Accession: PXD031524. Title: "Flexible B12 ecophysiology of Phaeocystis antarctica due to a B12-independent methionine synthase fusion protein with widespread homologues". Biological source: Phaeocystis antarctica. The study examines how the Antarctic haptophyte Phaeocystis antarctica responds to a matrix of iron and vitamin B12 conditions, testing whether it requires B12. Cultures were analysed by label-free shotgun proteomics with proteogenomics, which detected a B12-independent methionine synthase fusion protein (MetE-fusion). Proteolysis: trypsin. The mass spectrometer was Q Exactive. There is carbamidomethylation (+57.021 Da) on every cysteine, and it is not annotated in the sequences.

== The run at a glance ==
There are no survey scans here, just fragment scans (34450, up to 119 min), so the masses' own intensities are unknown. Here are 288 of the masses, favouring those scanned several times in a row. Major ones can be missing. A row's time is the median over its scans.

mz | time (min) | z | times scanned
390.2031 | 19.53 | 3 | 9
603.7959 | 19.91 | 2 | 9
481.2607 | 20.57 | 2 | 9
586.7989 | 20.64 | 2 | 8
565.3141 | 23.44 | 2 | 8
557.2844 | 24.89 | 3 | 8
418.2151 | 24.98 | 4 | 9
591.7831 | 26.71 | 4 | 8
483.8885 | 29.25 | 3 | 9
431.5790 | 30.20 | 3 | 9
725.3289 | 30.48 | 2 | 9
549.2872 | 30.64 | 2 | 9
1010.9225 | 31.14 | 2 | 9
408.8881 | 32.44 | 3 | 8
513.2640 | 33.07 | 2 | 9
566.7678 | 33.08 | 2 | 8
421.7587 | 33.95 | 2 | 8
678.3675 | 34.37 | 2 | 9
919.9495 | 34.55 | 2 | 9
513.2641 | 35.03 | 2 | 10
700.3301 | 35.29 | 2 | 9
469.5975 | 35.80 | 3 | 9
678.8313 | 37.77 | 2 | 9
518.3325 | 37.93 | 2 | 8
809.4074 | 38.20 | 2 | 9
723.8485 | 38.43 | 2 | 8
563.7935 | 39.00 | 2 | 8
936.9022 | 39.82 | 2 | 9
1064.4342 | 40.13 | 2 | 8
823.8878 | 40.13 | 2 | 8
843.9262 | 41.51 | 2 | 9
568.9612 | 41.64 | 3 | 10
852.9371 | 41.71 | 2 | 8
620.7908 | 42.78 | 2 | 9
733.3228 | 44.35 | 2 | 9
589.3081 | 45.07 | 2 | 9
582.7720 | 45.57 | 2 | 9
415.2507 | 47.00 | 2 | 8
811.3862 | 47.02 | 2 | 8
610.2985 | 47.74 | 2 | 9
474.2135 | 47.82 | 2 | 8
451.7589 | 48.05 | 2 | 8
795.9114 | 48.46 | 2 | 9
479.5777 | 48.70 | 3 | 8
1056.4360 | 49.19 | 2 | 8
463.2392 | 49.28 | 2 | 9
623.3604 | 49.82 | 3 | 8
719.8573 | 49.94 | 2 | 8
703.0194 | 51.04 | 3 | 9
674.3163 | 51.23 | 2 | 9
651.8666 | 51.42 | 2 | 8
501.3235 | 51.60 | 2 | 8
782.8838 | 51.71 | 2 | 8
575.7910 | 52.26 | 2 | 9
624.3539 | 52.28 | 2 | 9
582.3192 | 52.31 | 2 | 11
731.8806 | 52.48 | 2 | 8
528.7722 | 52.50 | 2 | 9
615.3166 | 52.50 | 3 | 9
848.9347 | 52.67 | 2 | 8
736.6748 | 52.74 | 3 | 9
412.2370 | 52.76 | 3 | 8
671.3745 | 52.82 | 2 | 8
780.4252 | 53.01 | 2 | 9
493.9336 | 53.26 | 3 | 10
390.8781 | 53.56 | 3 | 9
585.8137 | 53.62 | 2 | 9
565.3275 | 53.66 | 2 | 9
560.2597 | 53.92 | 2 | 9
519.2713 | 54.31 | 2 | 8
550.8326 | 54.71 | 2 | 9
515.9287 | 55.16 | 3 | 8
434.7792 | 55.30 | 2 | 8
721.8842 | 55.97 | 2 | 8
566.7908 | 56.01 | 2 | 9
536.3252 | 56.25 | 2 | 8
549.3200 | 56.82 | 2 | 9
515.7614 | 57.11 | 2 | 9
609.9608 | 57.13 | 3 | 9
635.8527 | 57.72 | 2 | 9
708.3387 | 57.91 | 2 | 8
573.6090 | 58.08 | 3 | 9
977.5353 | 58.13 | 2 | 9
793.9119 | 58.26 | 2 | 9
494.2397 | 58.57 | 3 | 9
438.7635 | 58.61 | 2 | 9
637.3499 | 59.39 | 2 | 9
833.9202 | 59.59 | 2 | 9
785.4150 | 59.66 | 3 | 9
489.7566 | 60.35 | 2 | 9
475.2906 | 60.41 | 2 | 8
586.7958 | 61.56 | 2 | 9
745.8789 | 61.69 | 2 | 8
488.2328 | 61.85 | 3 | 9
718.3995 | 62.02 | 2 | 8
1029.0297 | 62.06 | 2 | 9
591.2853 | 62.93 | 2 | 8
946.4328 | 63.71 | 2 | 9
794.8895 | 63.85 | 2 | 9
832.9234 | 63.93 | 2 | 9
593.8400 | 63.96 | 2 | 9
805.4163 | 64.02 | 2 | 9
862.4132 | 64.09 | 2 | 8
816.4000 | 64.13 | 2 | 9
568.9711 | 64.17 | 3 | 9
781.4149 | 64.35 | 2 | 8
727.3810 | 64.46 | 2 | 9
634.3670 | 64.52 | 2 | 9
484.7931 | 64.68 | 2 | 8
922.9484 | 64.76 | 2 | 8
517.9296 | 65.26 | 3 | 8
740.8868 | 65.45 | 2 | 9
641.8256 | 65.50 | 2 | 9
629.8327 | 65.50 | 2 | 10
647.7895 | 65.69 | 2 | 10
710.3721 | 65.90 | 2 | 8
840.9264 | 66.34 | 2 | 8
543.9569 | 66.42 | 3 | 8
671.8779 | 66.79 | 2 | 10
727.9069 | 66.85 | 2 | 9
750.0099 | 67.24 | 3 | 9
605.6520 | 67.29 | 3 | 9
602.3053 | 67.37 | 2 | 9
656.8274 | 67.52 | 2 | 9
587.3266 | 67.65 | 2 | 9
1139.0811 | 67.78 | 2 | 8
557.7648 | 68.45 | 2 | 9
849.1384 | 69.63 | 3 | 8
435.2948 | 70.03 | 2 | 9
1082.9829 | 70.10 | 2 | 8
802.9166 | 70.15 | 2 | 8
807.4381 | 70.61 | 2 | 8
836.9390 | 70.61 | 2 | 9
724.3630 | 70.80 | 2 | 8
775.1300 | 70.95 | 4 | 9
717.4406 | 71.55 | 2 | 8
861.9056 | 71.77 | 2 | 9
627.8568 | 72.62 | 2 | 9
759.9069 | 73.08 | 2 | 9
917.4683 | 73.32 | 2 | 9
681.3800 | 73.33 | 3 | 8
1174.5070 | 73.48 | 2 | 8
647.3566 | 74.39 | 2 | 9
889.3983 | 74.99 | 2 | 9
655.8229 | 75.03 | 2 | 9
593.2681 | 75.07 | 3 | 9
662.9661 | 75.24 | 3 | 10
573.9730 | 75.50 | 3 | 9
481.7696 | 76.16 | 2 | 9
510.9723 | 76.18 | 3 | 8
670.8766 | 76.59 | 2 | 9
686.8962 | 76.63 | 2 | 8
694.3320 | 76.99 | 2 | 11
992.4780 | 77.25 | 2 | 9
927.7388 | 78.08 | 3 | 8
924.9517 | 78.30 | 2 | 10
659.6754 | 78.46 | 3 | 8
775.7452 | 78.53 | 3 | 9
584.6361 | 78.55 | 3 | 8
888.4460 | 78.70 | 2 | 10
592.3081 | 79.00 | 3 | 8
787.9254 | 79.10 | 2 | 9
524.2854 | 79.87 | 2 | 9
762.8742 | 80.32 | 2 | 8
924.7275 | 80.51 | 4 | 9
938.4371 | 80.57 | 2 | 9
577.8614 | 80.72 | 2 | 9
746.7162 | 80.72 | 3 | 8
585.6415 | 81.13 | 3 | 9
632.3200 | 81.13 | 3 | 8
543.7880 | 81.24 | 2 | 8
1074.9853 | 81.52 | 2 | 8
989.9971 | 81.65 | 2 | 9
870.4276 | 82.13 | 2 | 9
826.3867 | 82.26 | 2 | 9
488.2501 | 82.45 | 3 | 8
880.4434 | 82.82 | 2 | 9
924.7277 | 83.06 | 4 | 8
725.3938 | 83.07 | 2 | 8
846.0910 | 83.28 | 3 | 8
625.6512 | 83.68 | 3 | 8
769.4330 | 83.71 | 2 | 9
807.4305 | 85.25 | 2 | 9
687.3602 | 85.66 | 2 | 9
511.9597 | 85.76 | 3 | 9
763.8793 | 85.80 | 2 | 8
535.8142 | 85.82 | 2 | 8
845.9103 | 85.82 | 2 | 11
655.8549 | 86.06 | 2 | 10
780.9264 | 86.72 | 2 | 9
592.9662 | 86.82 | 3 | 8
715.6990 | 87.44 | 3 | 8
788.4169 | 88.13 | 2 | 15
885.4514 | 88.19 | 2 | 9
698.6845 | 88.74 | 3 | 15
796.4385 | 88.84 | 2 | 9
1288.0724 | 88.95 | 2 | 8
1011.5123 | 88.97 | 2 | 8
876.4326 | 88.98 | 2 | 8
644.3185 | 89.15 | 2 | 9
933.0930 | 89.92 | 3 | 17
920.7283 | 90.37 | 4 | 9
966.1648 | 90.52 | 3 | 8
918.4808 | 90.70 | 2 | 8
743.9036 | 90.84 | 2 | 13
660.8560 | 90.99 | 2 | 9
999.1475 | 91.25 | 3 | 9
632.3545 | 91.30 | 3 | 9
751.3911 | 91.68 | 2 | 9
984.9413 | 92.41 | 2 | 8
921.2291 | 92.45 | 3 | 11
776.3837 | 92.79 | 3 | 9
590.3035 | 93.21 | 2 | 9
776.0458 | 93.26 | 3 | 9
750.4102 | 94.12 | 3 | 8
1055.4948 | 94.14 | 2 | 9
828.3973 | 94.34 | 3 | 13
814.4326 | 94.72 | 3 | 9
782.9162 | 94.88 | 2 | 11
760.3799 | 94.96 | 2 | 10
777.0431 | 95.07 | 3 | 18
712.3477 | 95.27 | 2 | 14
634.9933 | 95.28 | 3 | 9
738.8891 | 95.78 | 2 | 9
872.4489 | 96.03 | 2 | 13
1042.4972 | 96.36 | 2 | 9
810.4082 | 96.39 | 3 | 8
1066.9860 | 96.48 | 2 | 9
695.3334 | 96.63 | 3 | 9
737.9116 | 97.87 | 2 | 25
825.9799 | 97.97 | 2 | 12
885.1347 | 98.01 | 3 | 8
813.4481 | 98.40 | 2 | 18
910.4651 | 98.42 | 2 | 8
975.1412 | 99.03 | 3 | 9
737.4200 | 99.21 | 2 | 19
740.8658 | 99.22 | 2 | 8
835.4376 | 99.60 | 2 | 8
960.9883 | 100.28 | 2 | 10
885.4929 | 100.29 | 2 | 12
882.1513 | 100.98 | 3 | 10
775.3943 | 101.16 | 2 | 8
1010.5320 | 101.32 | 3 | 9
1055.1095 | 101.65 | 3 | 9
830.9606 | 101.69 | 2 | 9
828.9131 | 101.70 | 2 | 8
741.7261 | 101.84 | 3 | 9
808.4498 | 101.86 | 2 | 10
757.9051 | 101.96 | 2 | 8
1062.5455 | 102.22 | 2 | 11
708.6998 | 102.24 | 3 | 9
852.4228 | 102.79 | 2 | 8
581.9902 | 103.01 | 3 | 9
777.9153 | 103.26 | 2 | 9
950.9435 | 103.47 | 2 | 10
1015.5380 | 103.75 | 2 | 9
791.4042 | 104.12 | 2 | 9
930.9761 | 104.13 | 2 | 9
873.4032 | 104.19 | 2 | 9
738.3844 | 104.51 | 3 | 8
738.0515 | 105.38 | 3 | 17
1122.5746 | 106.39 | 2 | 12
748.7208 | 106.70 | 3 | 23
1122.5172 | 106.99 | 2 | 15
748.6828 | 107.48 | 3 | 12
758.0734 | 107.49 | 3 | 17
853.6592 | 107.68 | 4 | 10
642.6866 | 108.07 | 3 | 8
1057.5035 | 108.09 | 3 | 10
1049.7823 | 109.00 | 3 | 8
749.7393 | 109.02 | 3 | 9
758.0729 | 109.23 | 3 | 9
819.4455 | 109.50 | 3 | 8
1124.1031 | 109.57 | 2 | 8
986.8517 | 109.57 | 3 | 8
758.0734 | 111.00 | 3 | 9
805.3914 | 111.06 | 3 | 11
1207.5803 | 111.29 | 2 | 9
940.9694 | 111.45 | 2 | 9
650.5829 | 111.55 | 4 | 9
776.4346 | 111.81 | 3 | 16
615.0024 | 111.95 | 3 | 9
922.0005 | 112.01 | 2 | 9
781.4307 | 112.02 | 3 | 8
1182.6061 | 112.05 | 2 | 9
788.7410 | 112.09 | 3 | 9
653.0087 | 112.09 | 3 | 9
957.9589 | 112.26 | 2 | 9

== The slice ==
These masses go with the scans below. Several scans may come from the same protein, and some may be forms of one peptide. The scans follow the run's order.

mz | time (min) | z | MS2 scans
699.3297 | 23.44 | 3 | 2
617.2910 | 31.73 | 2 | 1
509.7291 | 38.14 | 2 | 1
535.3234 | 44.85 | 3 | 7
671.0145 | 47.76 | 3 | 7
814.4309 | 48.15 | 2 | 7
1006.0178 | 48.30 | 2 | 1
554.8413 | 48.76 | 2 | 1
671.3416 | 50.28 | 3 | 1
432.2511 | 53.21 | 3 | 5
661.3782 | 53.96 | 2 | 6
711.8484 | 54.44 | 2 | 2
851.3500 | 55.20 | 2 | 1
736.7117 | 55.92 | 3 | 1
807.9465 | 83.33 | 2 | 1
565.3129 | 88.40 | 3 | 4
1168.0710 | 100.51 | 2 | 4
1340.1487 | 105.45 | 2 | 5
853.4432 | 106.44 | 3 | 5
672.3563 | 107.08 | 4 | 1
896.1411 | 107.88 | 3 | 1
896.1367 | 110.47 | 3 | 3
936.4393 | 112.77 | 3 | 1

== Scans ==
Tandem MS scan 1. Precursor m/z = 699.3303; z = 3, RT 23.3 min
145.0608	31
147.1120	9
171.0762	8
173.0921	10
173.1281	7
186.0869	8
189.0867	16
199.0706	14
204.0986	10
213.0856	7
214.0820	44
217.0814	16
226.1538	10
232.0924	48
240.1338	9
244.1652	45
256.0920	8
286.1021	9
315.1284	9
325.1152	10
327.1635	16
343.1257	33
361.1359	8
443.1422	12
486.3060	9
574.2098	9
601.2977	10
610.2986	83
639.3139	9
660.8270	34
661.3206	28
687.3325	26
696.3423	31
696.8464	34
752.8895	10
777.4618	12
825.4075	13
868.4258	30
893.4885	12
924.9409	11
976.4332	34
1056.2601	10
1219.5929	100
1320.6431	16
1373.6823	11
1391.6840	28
Proposed peptides:
1) SGSESGSIATPDDDKYNKPK - 0.99
What each peak is: b2 (145.06), y1 (147.11), internal-AT (173.09), internal-SE-28 (189.09), internal-SE-18 (199.07), a3 (204.10), internal-PD (213.09), b3-18 (214.08), internal-SE (217.08), y2-18 (226.15), b3 (232.09), y2 (244.17), b4-18 (343.13), b4 (361.14), internal-PDDD (443.14), y4 (486.31), b7-18 (574.21), y10-18^2 (601.30), y10^2 (610.30), y11^2 (660.83), y12-18^2 (687.33), y12^2 (696.34), y12^2 13C (696.85), y13^2 (752.89), y6 (777.46), y16^2 (868.43), y10 (1219.59), y11 (1320.64), y12-18 (1373.68), y12 (1391.68)

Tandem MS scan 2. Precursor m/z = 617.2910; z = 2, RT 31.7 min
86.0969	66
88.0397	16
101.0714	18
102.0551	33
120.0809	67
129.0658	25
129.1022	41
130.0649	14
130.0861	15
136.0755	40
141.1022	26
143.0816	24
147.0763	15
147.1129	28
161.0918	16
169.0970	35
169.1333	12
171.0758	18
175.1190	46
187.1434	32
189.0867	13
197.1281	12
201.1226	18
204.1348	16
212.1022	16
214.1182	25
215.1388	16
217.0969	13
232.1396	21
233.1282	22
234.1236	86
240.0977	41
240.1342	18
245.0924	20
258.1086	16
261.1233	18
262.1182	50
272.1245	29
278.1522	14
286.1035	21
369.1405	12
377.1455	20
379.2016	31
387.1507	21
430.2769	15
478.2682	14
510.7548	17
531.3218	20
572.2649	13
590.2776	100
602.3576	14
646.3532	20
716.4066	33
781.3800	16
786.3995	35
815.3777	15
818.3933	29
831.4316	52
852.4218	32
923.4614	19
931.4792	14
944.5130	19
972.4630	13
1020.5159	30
Proposed peptides:
1) NFDAPVPSSDGK - 0.99
What each peak is: Imm-D (88.04), Imm-F (120.08), y1-18 (129.10), y1-17 (130.09), y1 (147.11), y2 (204.13), a2 (234.12), b2-17 (245.09), b2 (262.12), internal-PSS (272.12), b3 (377.15), internal-PSSD (387.15), y6-18 (572.26), y6 (590.28), y8 (786.40), y10 (972.46)
Apparently also in the isolation window: TSTLDNATGVVR (2+), giving y1 (175.12), b2 (189.09), y4 (430.28), y5 (531.32), y6 (602.36), y7 (716.41), y8 (831.43), y9 (944.51)

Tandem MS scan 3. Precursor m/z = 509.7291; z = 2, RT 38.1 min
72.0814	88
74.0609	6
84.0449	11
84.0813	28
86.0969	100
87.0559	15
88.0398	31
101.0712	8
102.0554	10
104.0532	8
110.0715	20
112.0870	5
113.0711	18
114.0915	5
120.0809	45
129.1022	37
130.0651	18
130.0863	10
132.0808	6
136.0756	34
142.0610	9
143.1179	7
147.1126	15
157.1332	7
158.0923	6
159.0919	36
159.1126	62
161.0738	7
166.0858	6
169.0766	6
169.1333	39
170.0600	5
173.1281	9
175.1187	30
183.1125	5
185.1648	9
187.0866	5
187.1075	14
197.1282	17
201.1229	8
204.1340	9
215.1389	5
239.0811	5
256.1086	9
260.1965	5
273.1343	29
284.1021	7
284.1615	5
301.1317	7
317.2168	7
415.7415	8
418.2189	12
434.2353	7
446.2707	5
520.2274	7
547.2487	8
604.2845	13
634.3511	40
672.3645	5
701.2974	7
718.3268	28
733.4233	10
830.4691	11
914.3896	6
Proposed peptides:
1) NWNGEGWR - 0.95
What each peak is: Imm-E-18 (84.04), a1 (87.06), Imm-E (102.06), Imm-R-17 (112.09), y1-17 (158.09), Imm-W (159.09), y1 (175.12), a2 (273.13), b2-17 (284.10), b2 (301.13), y3 (418.22), y5 (604.28), y6-17 (701.30), y6 (718.33)

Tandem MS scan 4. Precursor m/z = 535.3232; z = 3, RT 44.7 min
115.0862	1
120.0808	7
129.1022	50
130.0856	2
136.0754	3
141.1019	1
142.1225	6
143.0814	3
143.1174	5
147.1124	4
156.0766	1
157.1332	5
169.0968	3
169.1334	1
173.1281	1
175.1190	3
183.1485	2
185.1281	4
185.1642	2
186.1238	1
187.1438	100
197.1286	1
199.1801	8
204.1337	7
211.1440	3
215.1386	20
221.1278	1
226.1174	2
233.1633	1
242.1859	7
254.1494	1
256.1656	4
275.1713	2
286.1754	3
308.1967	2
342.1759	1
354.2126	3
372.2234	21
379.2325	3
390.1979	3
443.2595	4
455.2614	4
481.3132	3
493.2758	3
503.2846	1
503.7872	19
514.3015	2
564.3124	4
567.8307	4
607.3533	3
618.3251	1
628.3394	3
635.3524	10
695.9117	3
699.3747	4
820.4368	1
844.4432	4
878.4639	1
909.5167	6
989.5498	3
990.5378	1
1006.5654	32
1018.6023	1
Proposed peptides:
1) TIAAIKPPLANAAPAGK - 0.99
What each peak is: internal-AA-28 (115.09), y1-18 (129.10), y1-17 (130.09), internal-AP-28 (141.10), internal-AA (143.08), y1 (147.11), internal-IA-28 (157.13), internal-AP (169.10), internal-PL-28 (183.15), internal-IA (185.13), y2-18 (186.12), a2 (187.14), b2-18 (197.13), y2 (204.13), internal-PL (211.14), b2 (215.14), internal-PAG (226.12), internal-IK (242.19), internal-IAA (256.17), y3 (275.17), b3 (286.18), internal-PPL (308.20), y4-18 (354.21), y4 (372.22), internal-PPLA (379.23), y5 (443.26), y10^2 (455.26), internal-PPLAN (493.28), y11^2 (503.79), y6 (514.30), internal-PPLANA (564.31), y12^2 (567.83), y7 (628.34), y8 (699.37), y10 (909.52), y11 (1006.57)

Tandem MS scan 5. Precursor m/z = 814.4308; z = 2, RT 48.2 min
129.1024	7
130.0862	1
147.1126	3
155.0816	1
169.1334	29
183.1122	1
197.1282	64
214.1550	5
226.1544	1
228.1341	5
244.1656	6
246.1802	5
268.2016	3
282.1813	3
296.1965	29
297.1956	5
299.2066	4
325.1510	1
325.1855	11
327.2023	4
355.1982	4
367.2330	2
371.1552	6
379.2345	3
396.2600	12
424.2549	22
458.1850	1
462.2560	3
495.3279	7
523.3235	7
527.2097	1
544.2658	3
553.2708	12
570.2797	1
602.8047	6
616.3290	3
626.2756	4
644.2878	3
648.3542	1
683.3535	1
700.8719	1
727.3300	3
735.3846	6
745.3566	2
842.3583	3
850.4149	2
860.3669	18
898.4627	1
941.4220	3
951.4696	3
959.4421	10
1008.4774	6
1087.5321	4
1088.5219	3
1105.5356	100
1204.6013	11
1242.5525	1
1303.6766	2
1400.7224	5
Proposed peptides:
1) AGVPVVPGTDSSVTDVK - 0.99
What each peak is: y1-18 (129.10), y1-17 (130.09), y1 (147.11), internal-PG (155.08), internal-VP-28 (169.13), internal-VP (197.13), b3 (228.13), y2 (246.18), internal-VPV (296.20), b4 (325.19), internal-VPGT (355.20), internal-PGTD (371.16), a5 (396.26), b5 (424.25), internal-PGTDS (458.19), y4 (462.26), a6 (495.33), b6 (523.32), y11-18^2 (544.27), y11^2 (553.27), y12^2 (602.80), y6 (648.35), y14^2 (700.87), y7 (735.38), y8 (850.41), y9 (951.47), y10 (1008.48), y11-18 (1087.53), y11 (1105.54), y12 (1204.60), y13 (1303.68), y14 (1400.72)

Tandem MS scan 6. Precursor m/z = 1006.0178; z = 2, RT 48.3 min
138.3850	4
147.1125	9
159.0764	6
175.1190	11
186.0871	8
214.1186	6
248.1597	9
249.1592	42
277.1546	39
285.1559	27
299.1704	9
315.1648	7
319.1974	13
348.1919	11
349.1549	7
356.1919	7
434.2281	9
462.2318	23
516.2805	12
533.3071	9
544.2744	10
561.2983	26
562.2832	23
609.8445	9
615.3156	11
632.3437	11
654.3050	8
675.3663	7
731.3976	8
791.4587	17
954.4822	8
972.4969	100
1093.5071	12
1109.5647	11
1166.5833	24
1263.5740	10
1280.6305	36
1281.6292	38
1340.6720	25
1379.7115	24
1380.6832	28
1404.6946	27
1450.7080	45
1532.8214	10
Proposed peptides:
1) YLANVAVNGHPAELGADATK - 0.99
What each peak is: y1 (147.11), internal-AN (186.09), internal-NV (214.12), y2 (248.16), a2 (249.16), b2 (277.15), internal-ANV (285.16), internal-LAN (299.17), y3 (319.20), b3 (348.19), internal-ANVA (356.19), y4 (434.23), b4 (462.23), a5 (533.31), b5-17 (544.27), b5 (561.30), y6 (562.28), b6-17 (615.32), b6 (632.34), y7 (675.37), b7 (731.40), y10-18 (954.48), y10 (972.50), y11 (1109.56), y12 (1166.58), y13-17 (1263.57), y13 (1280.63), y13 13C (1281.63), y14 (1379.71), y15 (1450.71)

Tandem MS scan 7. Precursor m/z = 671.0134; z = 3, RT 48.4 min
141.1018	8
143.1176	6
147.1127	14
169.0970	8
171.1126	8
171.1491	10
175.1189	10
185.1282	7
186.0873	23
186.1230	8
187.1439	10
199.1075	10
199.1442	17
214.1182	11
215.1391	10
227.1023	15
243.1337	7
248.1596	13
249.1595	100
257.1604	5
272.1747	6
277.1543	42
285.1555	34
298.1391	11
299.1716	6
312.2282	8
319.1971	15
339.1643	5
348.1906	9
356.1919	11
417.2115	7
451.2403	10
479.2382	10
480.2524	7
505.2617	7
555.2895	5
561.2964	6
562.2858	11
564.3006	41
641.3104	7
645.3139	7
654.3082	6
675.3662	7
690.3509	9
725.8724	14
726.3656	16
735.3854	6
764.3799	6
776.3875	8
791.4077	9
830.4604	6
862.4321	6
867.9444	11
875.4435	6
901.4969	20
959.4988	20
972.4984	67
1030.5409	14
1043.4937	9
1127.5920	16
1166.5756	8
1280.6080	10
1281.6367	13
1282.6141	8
Same neutral mass as scan 6, in a different charge state and at about the same time. Recurring here: scan 6's y1, y2, y3, y6, y7, y10, y12 and y13.
Proposed peptides:
1) YLANVAVNGHPAELGADATK - 0.99
What each peak is: internal-PA-28 (141.10), internal-VA-28 (143.12), y1 (147.11), internal-PA (169.10), internal-VA (171.11), internal-LA (185.13), internal-AN (186.09), internal-NV-28 (186.12), internal-NV (214.12), internal-EL-28 (215.14), internal-EL (243.13), y2 (248.16), a2 (249.16), b2 (277.15), internal-ANV (285.16), internal-PAE (298.14), internal-LAN (299.17), y3 (319.20), b3 (348.19), internal-ANVA (356.19), y5 (505.26), y11^2 (555.29), b5 (561.30), y6 (562.29), y7 (675.37), y14^2 (690.35), y15^2 (725.87), y18^2 (867.94), y9 (875.44), y10 (972.50), y12 (1166.58), y13 (1280.61)

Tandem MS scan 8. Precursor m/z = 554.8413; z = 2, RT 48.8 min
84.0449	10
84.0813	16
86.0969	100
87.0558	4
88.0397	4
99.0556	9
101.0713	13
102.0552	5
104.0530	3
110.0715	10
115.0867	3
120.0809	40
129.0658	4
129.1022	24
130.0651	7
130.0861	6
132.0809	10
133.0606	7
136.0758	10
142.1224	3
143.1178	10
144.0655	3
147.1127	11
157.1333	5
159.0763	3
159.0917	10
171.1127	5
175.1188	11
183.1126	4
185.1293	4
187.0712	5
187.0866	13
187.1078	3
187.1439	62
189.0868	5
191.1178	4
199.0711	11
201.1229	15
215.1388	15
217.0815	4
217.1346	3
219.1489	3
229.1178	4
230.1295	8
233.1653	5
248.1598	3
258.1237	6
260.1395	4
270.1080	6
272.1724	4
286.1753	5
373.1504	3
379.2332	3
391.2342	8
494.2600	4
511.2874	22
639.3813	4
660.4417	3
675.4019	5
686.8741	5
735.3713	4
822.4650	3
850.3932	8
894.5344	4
Against scan 4, the neutral mass is about 495.28 Da lighter. Recurring here: scan 4's b2 and b3. Shifted by that mass: scan 4's y7 to 133.06 (y1 here), y11 to 511.29 (y5 here).
Proposed peptides:
1) TIAAIKPPLAN - 0.60
What each peak is: Imm-K-17 (84.08), Imm-L/I (86.10), Imm-N (87.06), y1 (133.06), y2-17 (187.07), a2 (187.14), b2 (215.14), b3 (286.18), internal-PPLA (379.23), y5-17 (494.26), y5 (511.29), y6 (639.38), y9 (894.53)

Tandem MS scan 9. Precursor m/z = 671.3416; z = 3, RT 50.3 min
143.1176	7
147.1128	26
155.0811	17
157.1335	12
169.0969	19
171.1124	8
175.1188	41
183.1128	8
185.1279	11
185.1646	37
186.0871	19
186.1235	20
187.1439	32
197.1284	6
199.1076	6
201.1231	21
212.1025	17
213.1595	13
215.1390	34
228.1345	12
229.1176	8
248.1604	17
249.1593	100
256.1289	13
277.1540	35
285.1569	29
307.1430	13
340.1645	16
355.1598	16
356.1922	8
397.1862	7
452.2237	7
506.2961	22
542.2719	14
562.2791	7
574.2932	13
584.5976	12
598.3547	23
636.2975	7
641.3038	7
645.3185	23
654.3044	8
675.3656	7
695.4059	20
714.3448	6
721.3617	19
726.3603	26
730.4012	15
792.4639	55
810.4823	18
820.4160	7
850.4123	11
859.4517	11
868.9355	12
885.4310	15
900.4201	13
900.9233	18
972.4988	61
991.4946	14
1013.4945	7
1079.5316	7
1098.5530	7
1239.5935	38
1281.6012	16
Compared with scan 6, the neutral mass is about 0.98 Da heavier. Recurring here: scan 6's b2, y1, y2, y6, y7 and y10. Moved by the same mass: that scan's y13 to 1281.60.
Proposed peptides:
1) YLANVAVN[+0.9840]GHPAELGADATK - 0.85
What each peak is: y1 (147.11), y2 (248.16), a2 (249.16), b2 (277.15), internal-ANV (285.16), internal-ANVA (356.19), y6 (562.28), y13^2 (641.30), y7 (675.37), y15^2 (726.36), y10 (972.50), y13 (1281.60)

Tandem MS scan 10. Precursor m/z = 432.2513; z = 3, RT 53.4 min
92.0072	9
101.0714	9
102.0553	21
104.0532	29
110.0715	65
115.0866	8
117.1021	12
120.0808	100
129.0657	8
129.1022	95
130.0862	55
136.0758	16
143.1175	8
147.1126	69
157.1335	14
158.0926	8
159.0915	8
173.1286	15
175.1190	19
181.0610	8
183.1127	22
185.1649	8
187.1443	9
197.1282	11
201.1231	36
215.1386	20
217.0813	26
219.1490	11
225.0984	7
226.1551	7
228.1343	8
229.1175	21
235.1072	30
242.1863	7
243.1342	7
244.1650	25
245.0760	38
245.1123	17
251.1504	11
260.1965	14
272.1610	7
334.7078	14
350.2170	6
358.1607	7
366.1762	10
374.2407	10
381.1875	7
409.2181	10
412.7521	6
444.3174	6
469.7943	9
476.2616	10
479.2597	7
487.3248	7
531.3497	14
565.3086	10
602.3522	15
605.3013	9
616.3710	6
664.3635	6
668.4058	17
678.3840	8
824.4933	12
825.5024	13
Proposed peptides:
1) LDELGVHSIAIK - 0.99
What each peak is: Imm-E (102.06), Imm-H (110.07), y1-18 (129.10), y1-17 (130.09), y1 (147.11), a2 (201.12), b2 (229.12), y2-18 (242.19), y2 (260.20), internal-SIA (272.16), y6^2 (334.71), b3 (358.16), internal-GVHS (381.19), internal-HSIA (409.22), y8^2 (412.75), y4 (444.32), y5 (531.35), y6 (668.41), y8 (824.49)

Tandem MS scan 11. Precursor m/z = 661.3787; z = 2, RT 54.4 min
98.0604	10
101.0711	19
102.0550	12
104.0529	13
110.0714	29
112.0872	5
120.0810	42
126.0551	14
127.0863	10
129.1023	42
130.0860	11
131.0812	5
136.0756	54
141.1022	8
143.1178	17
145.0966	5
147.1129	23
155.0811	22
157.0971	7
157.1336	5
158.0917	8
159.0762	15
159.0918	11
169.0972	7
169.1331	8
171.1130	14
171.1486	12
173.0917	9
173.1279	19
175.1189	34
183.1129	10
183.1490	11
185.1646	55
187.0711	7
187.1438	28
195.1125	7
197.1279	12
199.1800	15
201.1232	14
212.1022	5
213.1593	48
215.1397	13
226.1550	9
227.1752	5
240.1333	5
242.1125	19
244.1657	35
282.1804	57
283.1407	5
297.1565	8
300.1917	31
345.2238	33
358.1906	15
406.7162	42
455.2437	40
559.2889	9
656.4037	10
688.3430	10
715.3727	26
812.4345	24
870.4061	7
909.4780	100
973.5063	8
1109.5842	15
Proposed peptides:
1) LVSLPPPSADGIR - 0.99
What each peak is: Imm-R-17 (112.09), internal-SA-28 (131.08), internal-GI-28 (143.12), y1-17 (158.09), internal-SA (159.08), internal-GI (171.11), internal-SL-28 (173.13), y1 (175.12), internal-SL-18 (183.11), a2 (185.16), internal-AD (187.07), internal-PP (195.11), internal-SL (201.12), b2 (213.16), b3-18 (282.18), b3 (300.19), y3 (345.22), y7^2 (358.19), y8^2 (406.72), y9^2 (455.24), y7 (715.37), y9 (909.48), y11 (1109.58)

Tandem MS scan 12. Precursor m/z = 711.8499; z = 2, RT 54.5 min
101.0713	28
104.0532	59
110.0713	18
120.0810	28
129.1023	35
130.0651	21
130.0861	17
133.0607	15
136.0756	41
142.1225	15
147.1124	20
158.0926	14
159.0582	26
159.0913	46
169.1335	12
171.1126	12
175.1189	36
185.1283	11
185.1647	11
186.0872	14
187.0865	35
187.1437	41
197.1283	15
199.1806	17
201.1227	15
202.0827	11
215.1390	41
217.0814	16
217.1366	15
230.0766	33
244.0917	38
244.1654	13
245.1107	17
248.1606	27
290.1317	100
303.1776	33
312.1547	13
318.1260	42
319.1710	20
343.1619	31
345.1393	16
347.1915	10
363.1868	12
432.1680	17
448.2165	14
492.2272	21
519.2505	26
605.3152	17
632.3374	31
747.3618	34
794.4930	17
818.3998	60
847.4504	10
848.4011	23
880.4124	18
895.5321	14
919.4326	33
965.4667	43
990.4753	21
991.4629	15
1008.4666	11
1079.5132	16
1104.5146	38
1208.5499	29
Proposed peptides:
1) ITDQFADLAEGSR - 0.99
What each peak is: Imm-Q (101.07), Imm-F (120.08), y1-17 (158.09), y1 (175.12), a2 (187.14), b2-18 (197.13), b2 (215.14), b3-18 (312.15), y3 (319.17), internal-TDQ (345.14), y4 (448.22), y5 (519.25), y6 (632.34), y7 (747.36), y8 (818.40), y9 (965.47), b10 (1104.51), y11 (1208.55)

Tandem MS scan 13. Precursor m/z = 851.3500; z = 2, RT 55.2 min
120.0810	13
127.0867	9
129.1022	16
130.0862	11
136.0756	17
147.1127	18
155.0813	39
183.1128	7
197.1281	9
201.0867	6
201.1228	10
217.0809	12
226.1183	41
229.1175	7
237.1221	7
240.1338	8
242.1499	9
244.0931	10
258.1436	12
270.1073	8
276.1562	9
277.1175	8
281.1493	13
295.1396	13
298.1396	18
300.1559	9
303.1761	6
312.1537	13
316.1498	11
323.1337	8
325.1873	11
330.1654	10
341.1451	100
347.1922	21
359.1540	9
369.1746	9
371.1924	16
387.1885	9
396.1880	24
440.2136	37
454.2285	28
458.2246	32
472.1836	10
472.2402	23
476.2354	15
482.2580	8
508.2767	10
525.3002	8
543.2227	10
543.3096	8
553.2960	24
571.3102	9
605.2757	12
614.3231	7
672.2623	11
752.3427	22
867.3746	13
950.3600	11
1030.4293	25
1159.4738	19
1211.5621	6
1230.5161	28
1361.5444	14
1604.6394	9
Proposed peptides:
1) PGADMAEYDFEEAEK - 0.99
What each peak is: Imm-F (120.08), a2 (127.09), y1-18 (129.10), y1-17 (130.09), Imm-Y (136.08), y1 (147.11), b2 (155.08), internal-AE (201.09), b3 (226.12), internal-GAD (244.09), y2-18 (258.14), y2 (276.16), internal-FE (277.12), b4-18 (323.13), y3-17 (330.17), b4 (341.15), y3 (347.19), y4-18 (458.22), b5 (472.18), y4 (476.24), b6 (543.22), y5 (605.28), b7 (672.26), y6 (752.34), y7 (867.37), b9 (950.36), y8 (1030.43), y9 (1159.47), y10 (1230.52), y11 (1361.54), y14 (1604.64)

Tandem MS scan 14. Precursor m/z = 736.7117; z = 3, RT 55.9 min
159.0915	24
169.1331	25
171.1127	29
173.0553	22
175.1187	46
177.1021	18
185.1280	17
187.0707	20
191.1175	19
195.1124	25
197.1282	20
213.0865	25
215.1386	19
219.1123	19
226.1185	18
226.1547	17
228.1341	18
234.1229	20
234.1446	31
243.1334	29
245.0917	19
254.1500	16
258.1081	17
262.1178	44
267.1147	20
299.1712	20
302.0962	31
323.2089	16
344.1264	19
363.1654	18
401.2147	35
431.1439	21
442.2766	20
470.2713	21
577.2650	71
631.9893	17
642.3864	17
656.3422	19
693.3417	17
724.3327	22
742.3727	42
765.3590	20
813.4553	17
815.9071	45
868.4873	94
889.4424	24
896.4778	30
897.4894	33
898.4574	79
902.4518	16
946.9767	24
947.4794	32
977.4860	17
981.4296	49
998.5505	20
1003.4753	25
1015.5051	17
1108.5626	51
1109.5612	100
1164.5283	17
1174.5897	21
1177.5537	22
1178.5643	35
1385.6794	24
Proposed peptides: unassigned

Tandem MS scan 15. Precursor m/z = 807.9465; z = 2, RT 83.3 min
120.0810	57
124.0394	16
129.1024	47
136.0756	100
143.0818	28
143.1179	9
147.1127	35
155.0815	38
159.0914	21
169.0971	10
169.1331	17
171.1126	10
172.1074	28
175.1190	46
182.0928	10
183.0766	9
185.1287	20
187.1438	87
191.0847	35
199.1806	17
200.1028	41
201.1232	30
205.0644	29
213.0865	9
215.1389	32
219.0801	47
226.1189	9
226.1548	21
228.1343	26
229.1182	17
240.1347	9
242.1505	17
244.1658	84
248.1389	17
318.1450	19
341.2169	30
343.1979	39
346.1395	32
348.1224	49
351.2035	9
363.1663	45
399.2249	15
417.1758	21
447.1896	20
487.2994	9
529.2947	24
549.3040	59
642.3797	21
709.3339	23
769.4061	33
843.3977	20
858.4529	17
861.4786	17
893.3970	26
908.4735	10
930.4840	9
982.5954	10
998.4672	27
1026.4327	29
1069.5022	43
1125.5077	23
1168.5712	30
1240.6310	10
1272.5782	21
Proposed peptides:
1) QAYAQANLLLGDIPK - 0.99
What each peak is: y1-18 (129.10), Imm-Y (136.08), y1 (147.11), a2 (172.11), b2-18 (182.09), b2-17 (183.08), b2 (200.10), y2-18 (226.15), y2 (244.17), internal-NLL (341.22), b3-17 (346.14), b3 (363.17), internal-LLGD (399.22), b4-17 (417.18), y5 (529.29), y6 (642.38), b8-17 (843.40), y9 (982.60), b12-18 (1240.63)

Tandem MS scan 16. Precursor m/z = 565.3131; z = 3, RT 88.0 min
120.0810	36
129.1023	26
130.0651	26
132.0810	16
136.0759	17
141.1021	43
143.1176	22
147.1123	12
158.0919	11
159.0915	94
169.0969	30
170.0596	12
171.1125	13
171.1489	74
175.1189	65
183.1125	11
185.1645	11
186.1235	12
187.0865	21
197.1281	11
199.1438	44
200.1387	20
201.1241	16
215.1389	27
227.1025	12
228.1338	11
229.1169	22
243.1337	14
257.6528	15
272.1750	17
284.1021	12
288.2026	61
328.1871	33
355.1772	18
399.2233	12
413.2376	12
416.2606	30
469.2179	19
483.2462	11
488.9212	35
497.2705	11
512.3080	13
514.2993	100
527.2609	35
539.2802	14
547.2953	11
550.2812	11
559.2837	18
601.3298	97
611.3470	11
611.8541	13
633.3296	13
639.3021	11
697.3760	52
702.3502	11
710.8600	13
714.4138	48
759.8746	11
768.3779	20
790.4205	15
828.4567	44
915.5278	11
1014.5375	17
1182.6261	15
Proposed peptides: unknown

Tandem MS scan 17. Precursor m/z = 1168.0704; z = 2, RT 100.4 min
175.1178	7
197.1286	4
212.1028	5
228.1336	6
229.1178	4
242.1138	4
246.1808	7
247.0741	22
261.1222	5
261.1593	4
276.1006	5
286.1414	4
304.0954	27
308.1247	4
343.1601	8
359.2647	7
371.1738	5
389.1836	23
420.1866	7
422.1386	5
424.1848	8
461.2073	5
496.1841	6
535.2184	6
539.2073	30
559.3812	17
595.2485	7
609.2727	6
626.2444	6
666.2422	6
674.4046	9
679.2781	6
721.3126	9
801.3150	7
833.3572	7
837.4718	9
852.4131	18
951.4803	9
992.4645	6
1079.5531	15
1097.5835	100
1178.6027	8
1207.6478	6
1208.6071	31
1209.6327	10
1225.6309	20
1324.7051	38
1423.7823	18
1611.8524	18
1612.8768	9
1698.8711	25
Proposed peptides:
1) MDGIGYSGMVVQPYYDSLLVK - 0.99
What each peak is: internal-VQ (228.13), y2 (246.18), b2 (247.07), internal-PY (261.12), a3 (276.10), internal-DGI (286.14), b3 (304.10), internal-GYS (308.12), internal-DGIG (343.16), y3 (359.26), internal-QPY (389.18), internal-PYY (424.18), y5 (559.38), internal-PYYDS (626.24), y6 (674.40), y7 (837.47), y17-17^2 (951.48), y9 (1097.58), y10-17 (1208.61), y10 (1225.63), y11 (1324.71), y12 (1423.78), y14 (1611.85), y15 (1698.87)

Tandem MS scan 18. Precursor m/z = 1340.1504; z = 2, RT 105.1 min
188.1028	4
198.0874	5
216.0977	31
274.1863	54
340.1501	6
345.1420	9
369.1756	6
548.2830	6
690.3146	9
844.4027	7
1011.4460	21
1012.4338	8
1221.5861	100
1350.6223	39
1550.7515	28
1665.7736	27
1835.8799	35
Proposed peptides:
1) NTELDTGLGLDSIEPLGTYWDDVR - 0.90
What each peak is: a2 (188.10), b2-18 (198.09), b2 (216.10), y2 (274.19), b3 (345.14), y5 (690.31), b8 (844.40), y8 (1011.45), y10 (1221.59), y11 (1350.62), y13 (1550.75), y14 (1665.77), y16 (1835.88)

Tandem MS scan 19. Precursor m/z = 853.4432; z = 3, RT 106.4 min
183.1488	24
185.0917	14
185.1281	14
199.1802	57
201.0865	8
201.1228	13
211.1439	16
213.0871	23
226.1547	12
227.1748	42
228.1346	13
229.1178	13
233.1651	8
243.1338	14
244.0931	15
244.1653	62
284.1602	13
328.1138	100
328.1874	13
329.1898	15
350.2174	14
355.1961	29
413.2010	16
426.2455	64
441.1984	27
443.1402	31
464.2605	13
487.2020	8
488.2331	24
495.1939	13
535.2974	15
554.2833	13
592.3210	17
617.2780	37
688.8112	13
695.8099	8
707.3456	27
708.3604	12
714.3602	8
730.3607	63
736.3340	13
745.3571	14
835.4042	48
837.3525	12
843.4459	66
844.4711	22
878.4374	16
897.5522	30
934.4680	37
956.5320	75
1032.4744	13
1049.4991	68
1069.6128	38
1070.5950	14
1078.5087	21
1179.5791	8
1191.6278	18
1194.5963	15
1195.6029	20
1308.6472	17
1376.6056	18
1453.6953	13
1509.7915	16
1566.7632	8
Proposed peptides:
1) VLHNAGDQVDPDDLLLLIEDEPK - 0.90
What each peak is: internal-DP-28 (185.09), internal-LL-28 (199.18), internal-DL-28 (201.12), internal-DP (213.09), y2-18 (226.15), internal-LL (227.17), internal-QV (228.13), internal-DL (229.12), internal-IE (243.13), internal-DQ (244.09), y2 (244.17), internal-DPD (328.11), b3 (350.22), y3-18 (355.20), internal-PDDL (441.20), internal-DPDD (443.14), b4 (464.26), internal-IEDE (487.20), y4 (488.23), b5 (535.30), internal-PDDLL (554.28), b6 (592.32), y5 (617.28), b13^2 (688.81), b7 (707.35), y6 (730.36), b14^2 (745.36), b8 (835.40), y7 (843.45), b9 (934.47), y8 (956.53), b10-17 (1032.47), b10 (1049.50), y9 (1069.61), b13 (1376.61), y13 (1509.79)

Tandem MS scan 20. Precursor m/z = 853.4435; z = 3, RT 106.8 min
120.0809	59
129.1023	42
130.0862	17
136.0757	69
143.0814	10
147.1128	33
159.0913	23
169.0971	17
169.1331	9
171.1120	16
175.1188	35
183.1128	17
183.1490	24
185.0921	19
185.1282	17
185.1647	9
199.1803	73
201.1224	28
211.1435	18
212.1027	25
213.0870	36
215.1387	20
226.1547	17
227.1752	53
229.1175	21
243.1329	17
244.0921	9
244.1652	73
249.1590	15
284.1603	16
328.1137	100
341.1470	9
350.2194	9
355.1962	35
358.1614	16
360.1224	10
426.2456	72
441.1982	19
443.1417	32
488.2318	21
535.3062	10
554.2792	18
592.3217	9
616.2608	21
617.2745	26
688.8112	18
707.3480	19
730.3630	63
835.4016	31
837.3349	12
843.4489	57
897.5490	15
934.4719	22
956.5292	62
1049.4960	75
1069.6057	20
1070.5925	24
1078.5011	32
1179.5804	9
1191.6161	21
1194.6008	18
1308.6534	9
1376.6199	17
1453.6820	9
Same precursor as scan 19 and at about the same time. Recurring here: that scan's b13^2, y2, y4, y5, y6, y7, y8 and y9.
Proposed peptides:
1) VLHNAGDQVDPDDLLLLIEDEPK - 0.90
What each peak is: y1-18 (129.10), y1-17 (130.09), y1 (147.11), a2 (185.16), y2-18 (226.15), internal-AGD (244.09), y2 (244.17), internal-DPD (328.11), b3 (350.22), y3-18 (355.20), internal-IED (358.16), internal-PDDL (441.20), internal-DPDD (443.14), y4 (488.23), b5 (535.31), internal-PDDLL (554.28), b6 (592.32), y5 (617.27), b13^2 (688.81), b7 (707.35), y6 (730.36), b8 (835.40), y7 (843.45), b9 (934.47), y8 (956.53), b10 (1049.50), y9 (1069.61), b13 (1376.62)

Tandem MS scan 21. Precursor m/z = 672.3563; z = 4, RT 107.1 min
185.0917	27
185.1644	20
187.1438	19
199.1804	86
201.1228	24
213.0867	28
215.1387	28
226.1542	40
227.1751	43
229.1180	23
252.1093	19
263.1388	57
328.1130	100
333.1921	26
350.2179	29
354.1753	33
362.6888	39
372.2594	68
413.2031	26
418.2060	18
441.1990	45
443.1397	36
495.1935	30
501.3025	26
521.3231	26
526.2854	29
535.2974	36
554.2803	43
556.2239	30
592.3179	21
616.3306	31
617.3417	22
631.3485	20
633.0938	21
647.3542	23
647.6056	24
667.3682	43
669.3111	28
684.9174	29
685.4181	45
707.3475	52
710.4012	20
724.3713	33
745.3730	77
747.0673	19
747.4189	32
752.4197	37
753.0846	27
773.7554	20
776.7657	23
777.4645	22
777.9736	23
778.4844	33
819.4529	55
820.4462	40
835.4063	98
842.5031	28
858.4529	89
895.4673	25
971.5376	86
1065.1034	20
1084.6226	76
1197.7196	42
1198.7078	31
Compared with scan 20, this peptide measures about 128.09 Da heavier. Recurring here: scan 20's b3, b5, b6, b7 and b8. Shifted by that mass: scan 20's y2 to 372.26 (y3 here), y4 to 616.33 (y5 here), y5 to 745.37 (y6 here), y6 to 858.45 (y7 here), y7 to 971.54 (y8 here).
Proposed peptides:
1) VLHNAGDQVDPDDLLLLIEDEPKK - 0.99
What each peak is: a2 (185.16), internal-DPD (328.11), b3 (350.22), b7^2 (354.18), y3 (372.26), b8^2 (418.21), internal-PDDL (441.20), internal-DPDD (443.14), y4 (501.30), b5 (535.30), internal-PDDLL (554.28), b6 (592.32), y5 (616.33), internal-PDDLLL (667.37), b7 (707.35), y6 (745.37), y14^2 (819.45), b8 (835.41), y7 (858.45), y8 (971.54), y9 (1084.62), y10 (1197.72)

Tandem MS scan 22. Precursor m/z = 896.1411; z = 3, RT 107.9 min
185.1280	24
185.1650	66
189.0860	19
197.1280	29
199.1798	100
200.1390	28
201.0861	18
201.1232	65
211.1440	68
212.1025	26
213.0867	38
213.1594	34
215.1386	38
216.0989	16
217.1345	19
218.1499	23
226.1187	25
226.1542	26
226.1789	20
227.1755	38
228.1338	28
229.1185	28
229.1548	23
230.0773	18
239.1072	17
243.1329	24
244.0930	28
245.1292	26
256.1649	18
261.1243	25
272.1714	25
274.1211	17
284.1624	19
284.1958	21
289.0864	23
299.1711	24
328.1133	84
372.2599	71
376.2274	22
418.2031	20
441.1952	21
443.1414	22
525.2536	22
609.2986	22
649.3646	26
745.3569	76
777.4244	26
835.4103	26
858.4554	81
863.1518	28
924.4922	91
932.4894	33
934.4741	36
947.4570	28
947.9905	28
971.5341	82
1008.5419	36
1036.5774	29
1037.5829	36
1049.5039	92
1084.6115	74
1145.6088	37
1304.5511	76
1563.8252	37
The same neutral mass as scan 21, in a different charge state. Recurring here: that scan's b8, b8^2, y3, y7, y8 and y9.
Proposed peptides:
1) VLHNAGDQVDPDDLLLLIEDEPKK - 0.90
What each peak is: a2 (185.17), b2 (213.16), internal-AGD (244.09), internal-DPD (328.11), y3 (372.26), b8^2 (418.20), internal-PDDL (441.20), internal-DPDD (443.14), b10^2 (525.25), b14^2 (745.36), b8 (835.41), y7 (858.46), b9 (934.47), y8 (971.53), b10 (1049.50), y9 (1084.61)

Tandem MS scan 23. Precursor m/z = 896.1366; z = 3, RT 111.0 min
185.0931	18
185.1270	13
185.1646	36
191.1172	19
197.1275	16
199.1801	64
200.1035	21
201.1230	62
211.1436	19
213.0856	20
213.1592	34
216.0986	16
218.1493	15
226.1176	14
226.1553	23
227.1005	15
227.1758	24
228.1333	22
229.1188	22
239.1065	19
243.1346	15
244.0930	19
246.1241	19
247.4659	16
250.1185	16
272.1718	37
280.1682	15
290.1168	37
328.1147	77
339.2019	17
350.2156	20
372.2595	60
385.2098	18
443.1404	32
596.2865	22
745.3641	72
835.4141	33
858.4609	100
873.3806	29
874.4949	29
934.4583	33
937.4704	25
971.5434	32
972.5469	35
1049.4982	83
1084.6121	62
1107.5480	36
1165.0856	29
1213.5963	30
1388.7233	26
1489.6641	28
Same neutral mass as scan 21, at another charge, but 4 min later. Recurring here: that scan's b3, b8, y3, y6, y7, y8 and y9.
Proposed peptides:
1) VLHNAGDQVDPDDLLLLIEDEPKK - 0.90
What each peak is: a2 (185.16), b2 (213.16), internal-AGD (244.09), internal-DPD (328.11), b3 (350.22), y3 (372.26), internal-DPDD (443.14), y6 (745.36), b8 (835.41), y7 (858.46), b9 (934.46), y8 (971.54), y8 13C (972.55), b10 (1049.50), y9 (1084.61), b14 (1489.66)

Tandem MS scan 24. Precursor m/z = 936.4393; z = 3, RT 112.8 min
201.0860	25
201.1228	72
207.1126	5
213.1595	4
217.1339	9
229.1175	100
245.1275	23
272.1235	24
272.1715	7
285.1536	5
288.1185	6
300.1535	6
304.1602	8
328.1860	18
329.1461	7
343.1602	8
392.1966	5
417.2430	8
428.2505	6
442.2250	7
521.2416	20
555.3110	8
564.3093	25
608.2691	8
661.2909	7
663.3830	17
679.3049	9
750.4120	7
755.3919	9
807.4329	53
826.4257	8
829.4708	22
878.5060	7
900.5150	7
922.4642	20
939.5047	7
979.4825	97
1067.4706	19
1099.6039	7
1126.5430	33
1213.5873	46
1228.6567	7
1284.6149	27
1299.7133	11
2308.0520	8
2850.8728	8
Proposed peptides:
1) DLVPFFESATSEAEASFGDGSVFIER - 0.99
What each peak is: internal-EA (201.09), a2 (201.12), internal-LV (213.16), internal-PF-28 (217.13), b2 (229.12), internal-PF (245.13), internal-AEA (272.12), internal-ESA (288.12), y2 (304.16), b3 (328.19), internal-PFF (392.20), y3 (417.24), internal-PFFE (521.24), y4 (564.31), internal-PFFES (608.27), y5 (663.38), internal-PFFESA (679.30), y6 (750.41), y7 (807.43), y8 (922.46), y9 (979.48), y10 (1126.54), y11 (1213.59), y12 (1284.61)

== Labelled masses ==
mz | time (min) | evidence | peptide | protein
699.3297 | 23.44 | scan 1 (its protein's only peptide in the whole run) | SGSESGSIATPDDDKYNKPK | SLC41A/MgtE integral membrane domain-containing protein (A0A7S0HRR1) (rests on one peptide)
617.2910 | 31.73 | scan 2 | NFDAPVPSSDGK | very-long-chain (3R)-3-hydroxyacyl-CoA dehydratase (A0A7S0I1D9)
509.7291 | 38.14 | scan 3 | NWNGEGWR | Pyruvate carboxylase (A0A7S0HFK9)
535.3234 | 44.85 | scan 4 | TIAAIKPPLANAAPAGK | Pyruvate carboxylase (A0A7S0HFK9)
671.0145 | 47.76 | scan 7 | YLANVAVNGHPAELGADATK | Pyruvate carboxylase (A0A7S0HFK9)
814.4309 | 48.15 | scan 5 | AGVPVVPGTDSSVTDVK | Pyruvate carboxylase (A0A7S0HFK9)
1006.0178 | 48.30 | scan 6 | YLANVAVNGHPAELGADATK | Pyruvate carboxylase (A0A7S0HFK9)
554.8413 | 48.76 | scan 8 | TIAAIKPPLAN (uncertain) | Pyruvate carboxylase (A0A7S0HFK9), if the peptide is right
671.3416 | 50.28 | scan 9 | YLANVAVN[+0.9840]GHPAELGADATK | Pyruvate carboxylase (A0A7S0HFK9)
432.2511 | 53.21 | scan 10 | LDELGVHSIAIK | Pyruvate carboxylase (A0A7S0HFK9)
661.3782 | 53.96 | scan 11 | LVSLPPPSADGIR | Pyruvate carboxylase (A0A7S0HFK9)
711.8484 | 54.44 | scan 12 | ITDQFADLAEGSR | Pyruvate carboxylase (A0A7S0HFK9)
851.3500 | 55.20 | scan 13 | PGADMAEYDFEEAEK | Pyruvate carboxylase (A0A7S0HFK9)
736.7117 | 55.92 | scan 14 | unknown | -
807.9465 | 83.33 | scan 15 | QAYAQANLLLGDIPK | Pyruvate carboxylase (A0A7S0HFK9)
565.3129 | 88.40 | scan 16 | unknown | -
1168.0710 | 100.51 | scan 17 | MDGIGYSGMVVQPYYDSLLVK | Pyruvate carboxylase (A0A7S0HFK9)
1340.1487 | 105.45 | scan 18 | NTELDTGLGLDSIEPLGTYWDDVR | Pyruvate carboxylase (A0A7S0HFK9)
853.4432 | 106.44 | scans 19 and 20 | VLHNAGDQVDPDDLLLLIEDEPK | Pyruvate carboxylase (A0A7S0HFK9)
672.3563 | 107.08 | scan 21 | VLHNAGDQVDPDDLLLLIEDEPKK | Pyruvate carboxylase (A0A7S0HFK9)
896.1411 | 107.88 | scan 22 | VLHNAGDQVDPDDLLLLIEDEPKK | Pyruvate carboxylase (A0A7S0HFK9)
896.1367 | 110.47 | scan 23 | VLHNAGDQVDPDDLLLLIEDEPKK | Pyruvate carboxylase (A0A7S0HFK9)
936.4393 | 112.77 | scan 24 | DLVPFFESATSEAEASFGDGSVFIER | Pyruvate carboxylase (A0A7S0HFK9)

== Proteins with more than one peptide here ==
- Scans 3, 4, 5, 6, 7, 9, 10, 11, 12, 13, 15, 17, 18, 19, 20, 21, 22, 23 and 24: 14 peptides of Pyruvate carboxylase (PANT1444_LOCUS3709, A0A7S0HFK9). These scans cover residues 161-177, 211-236, 406-426, 515-534, 540-564, 752-763, 841-864, 912-926, 1004-1018, 1088-1100, 1115-1127 and 1186-1209 of its 1209 residues. Scan 8 may belong here too.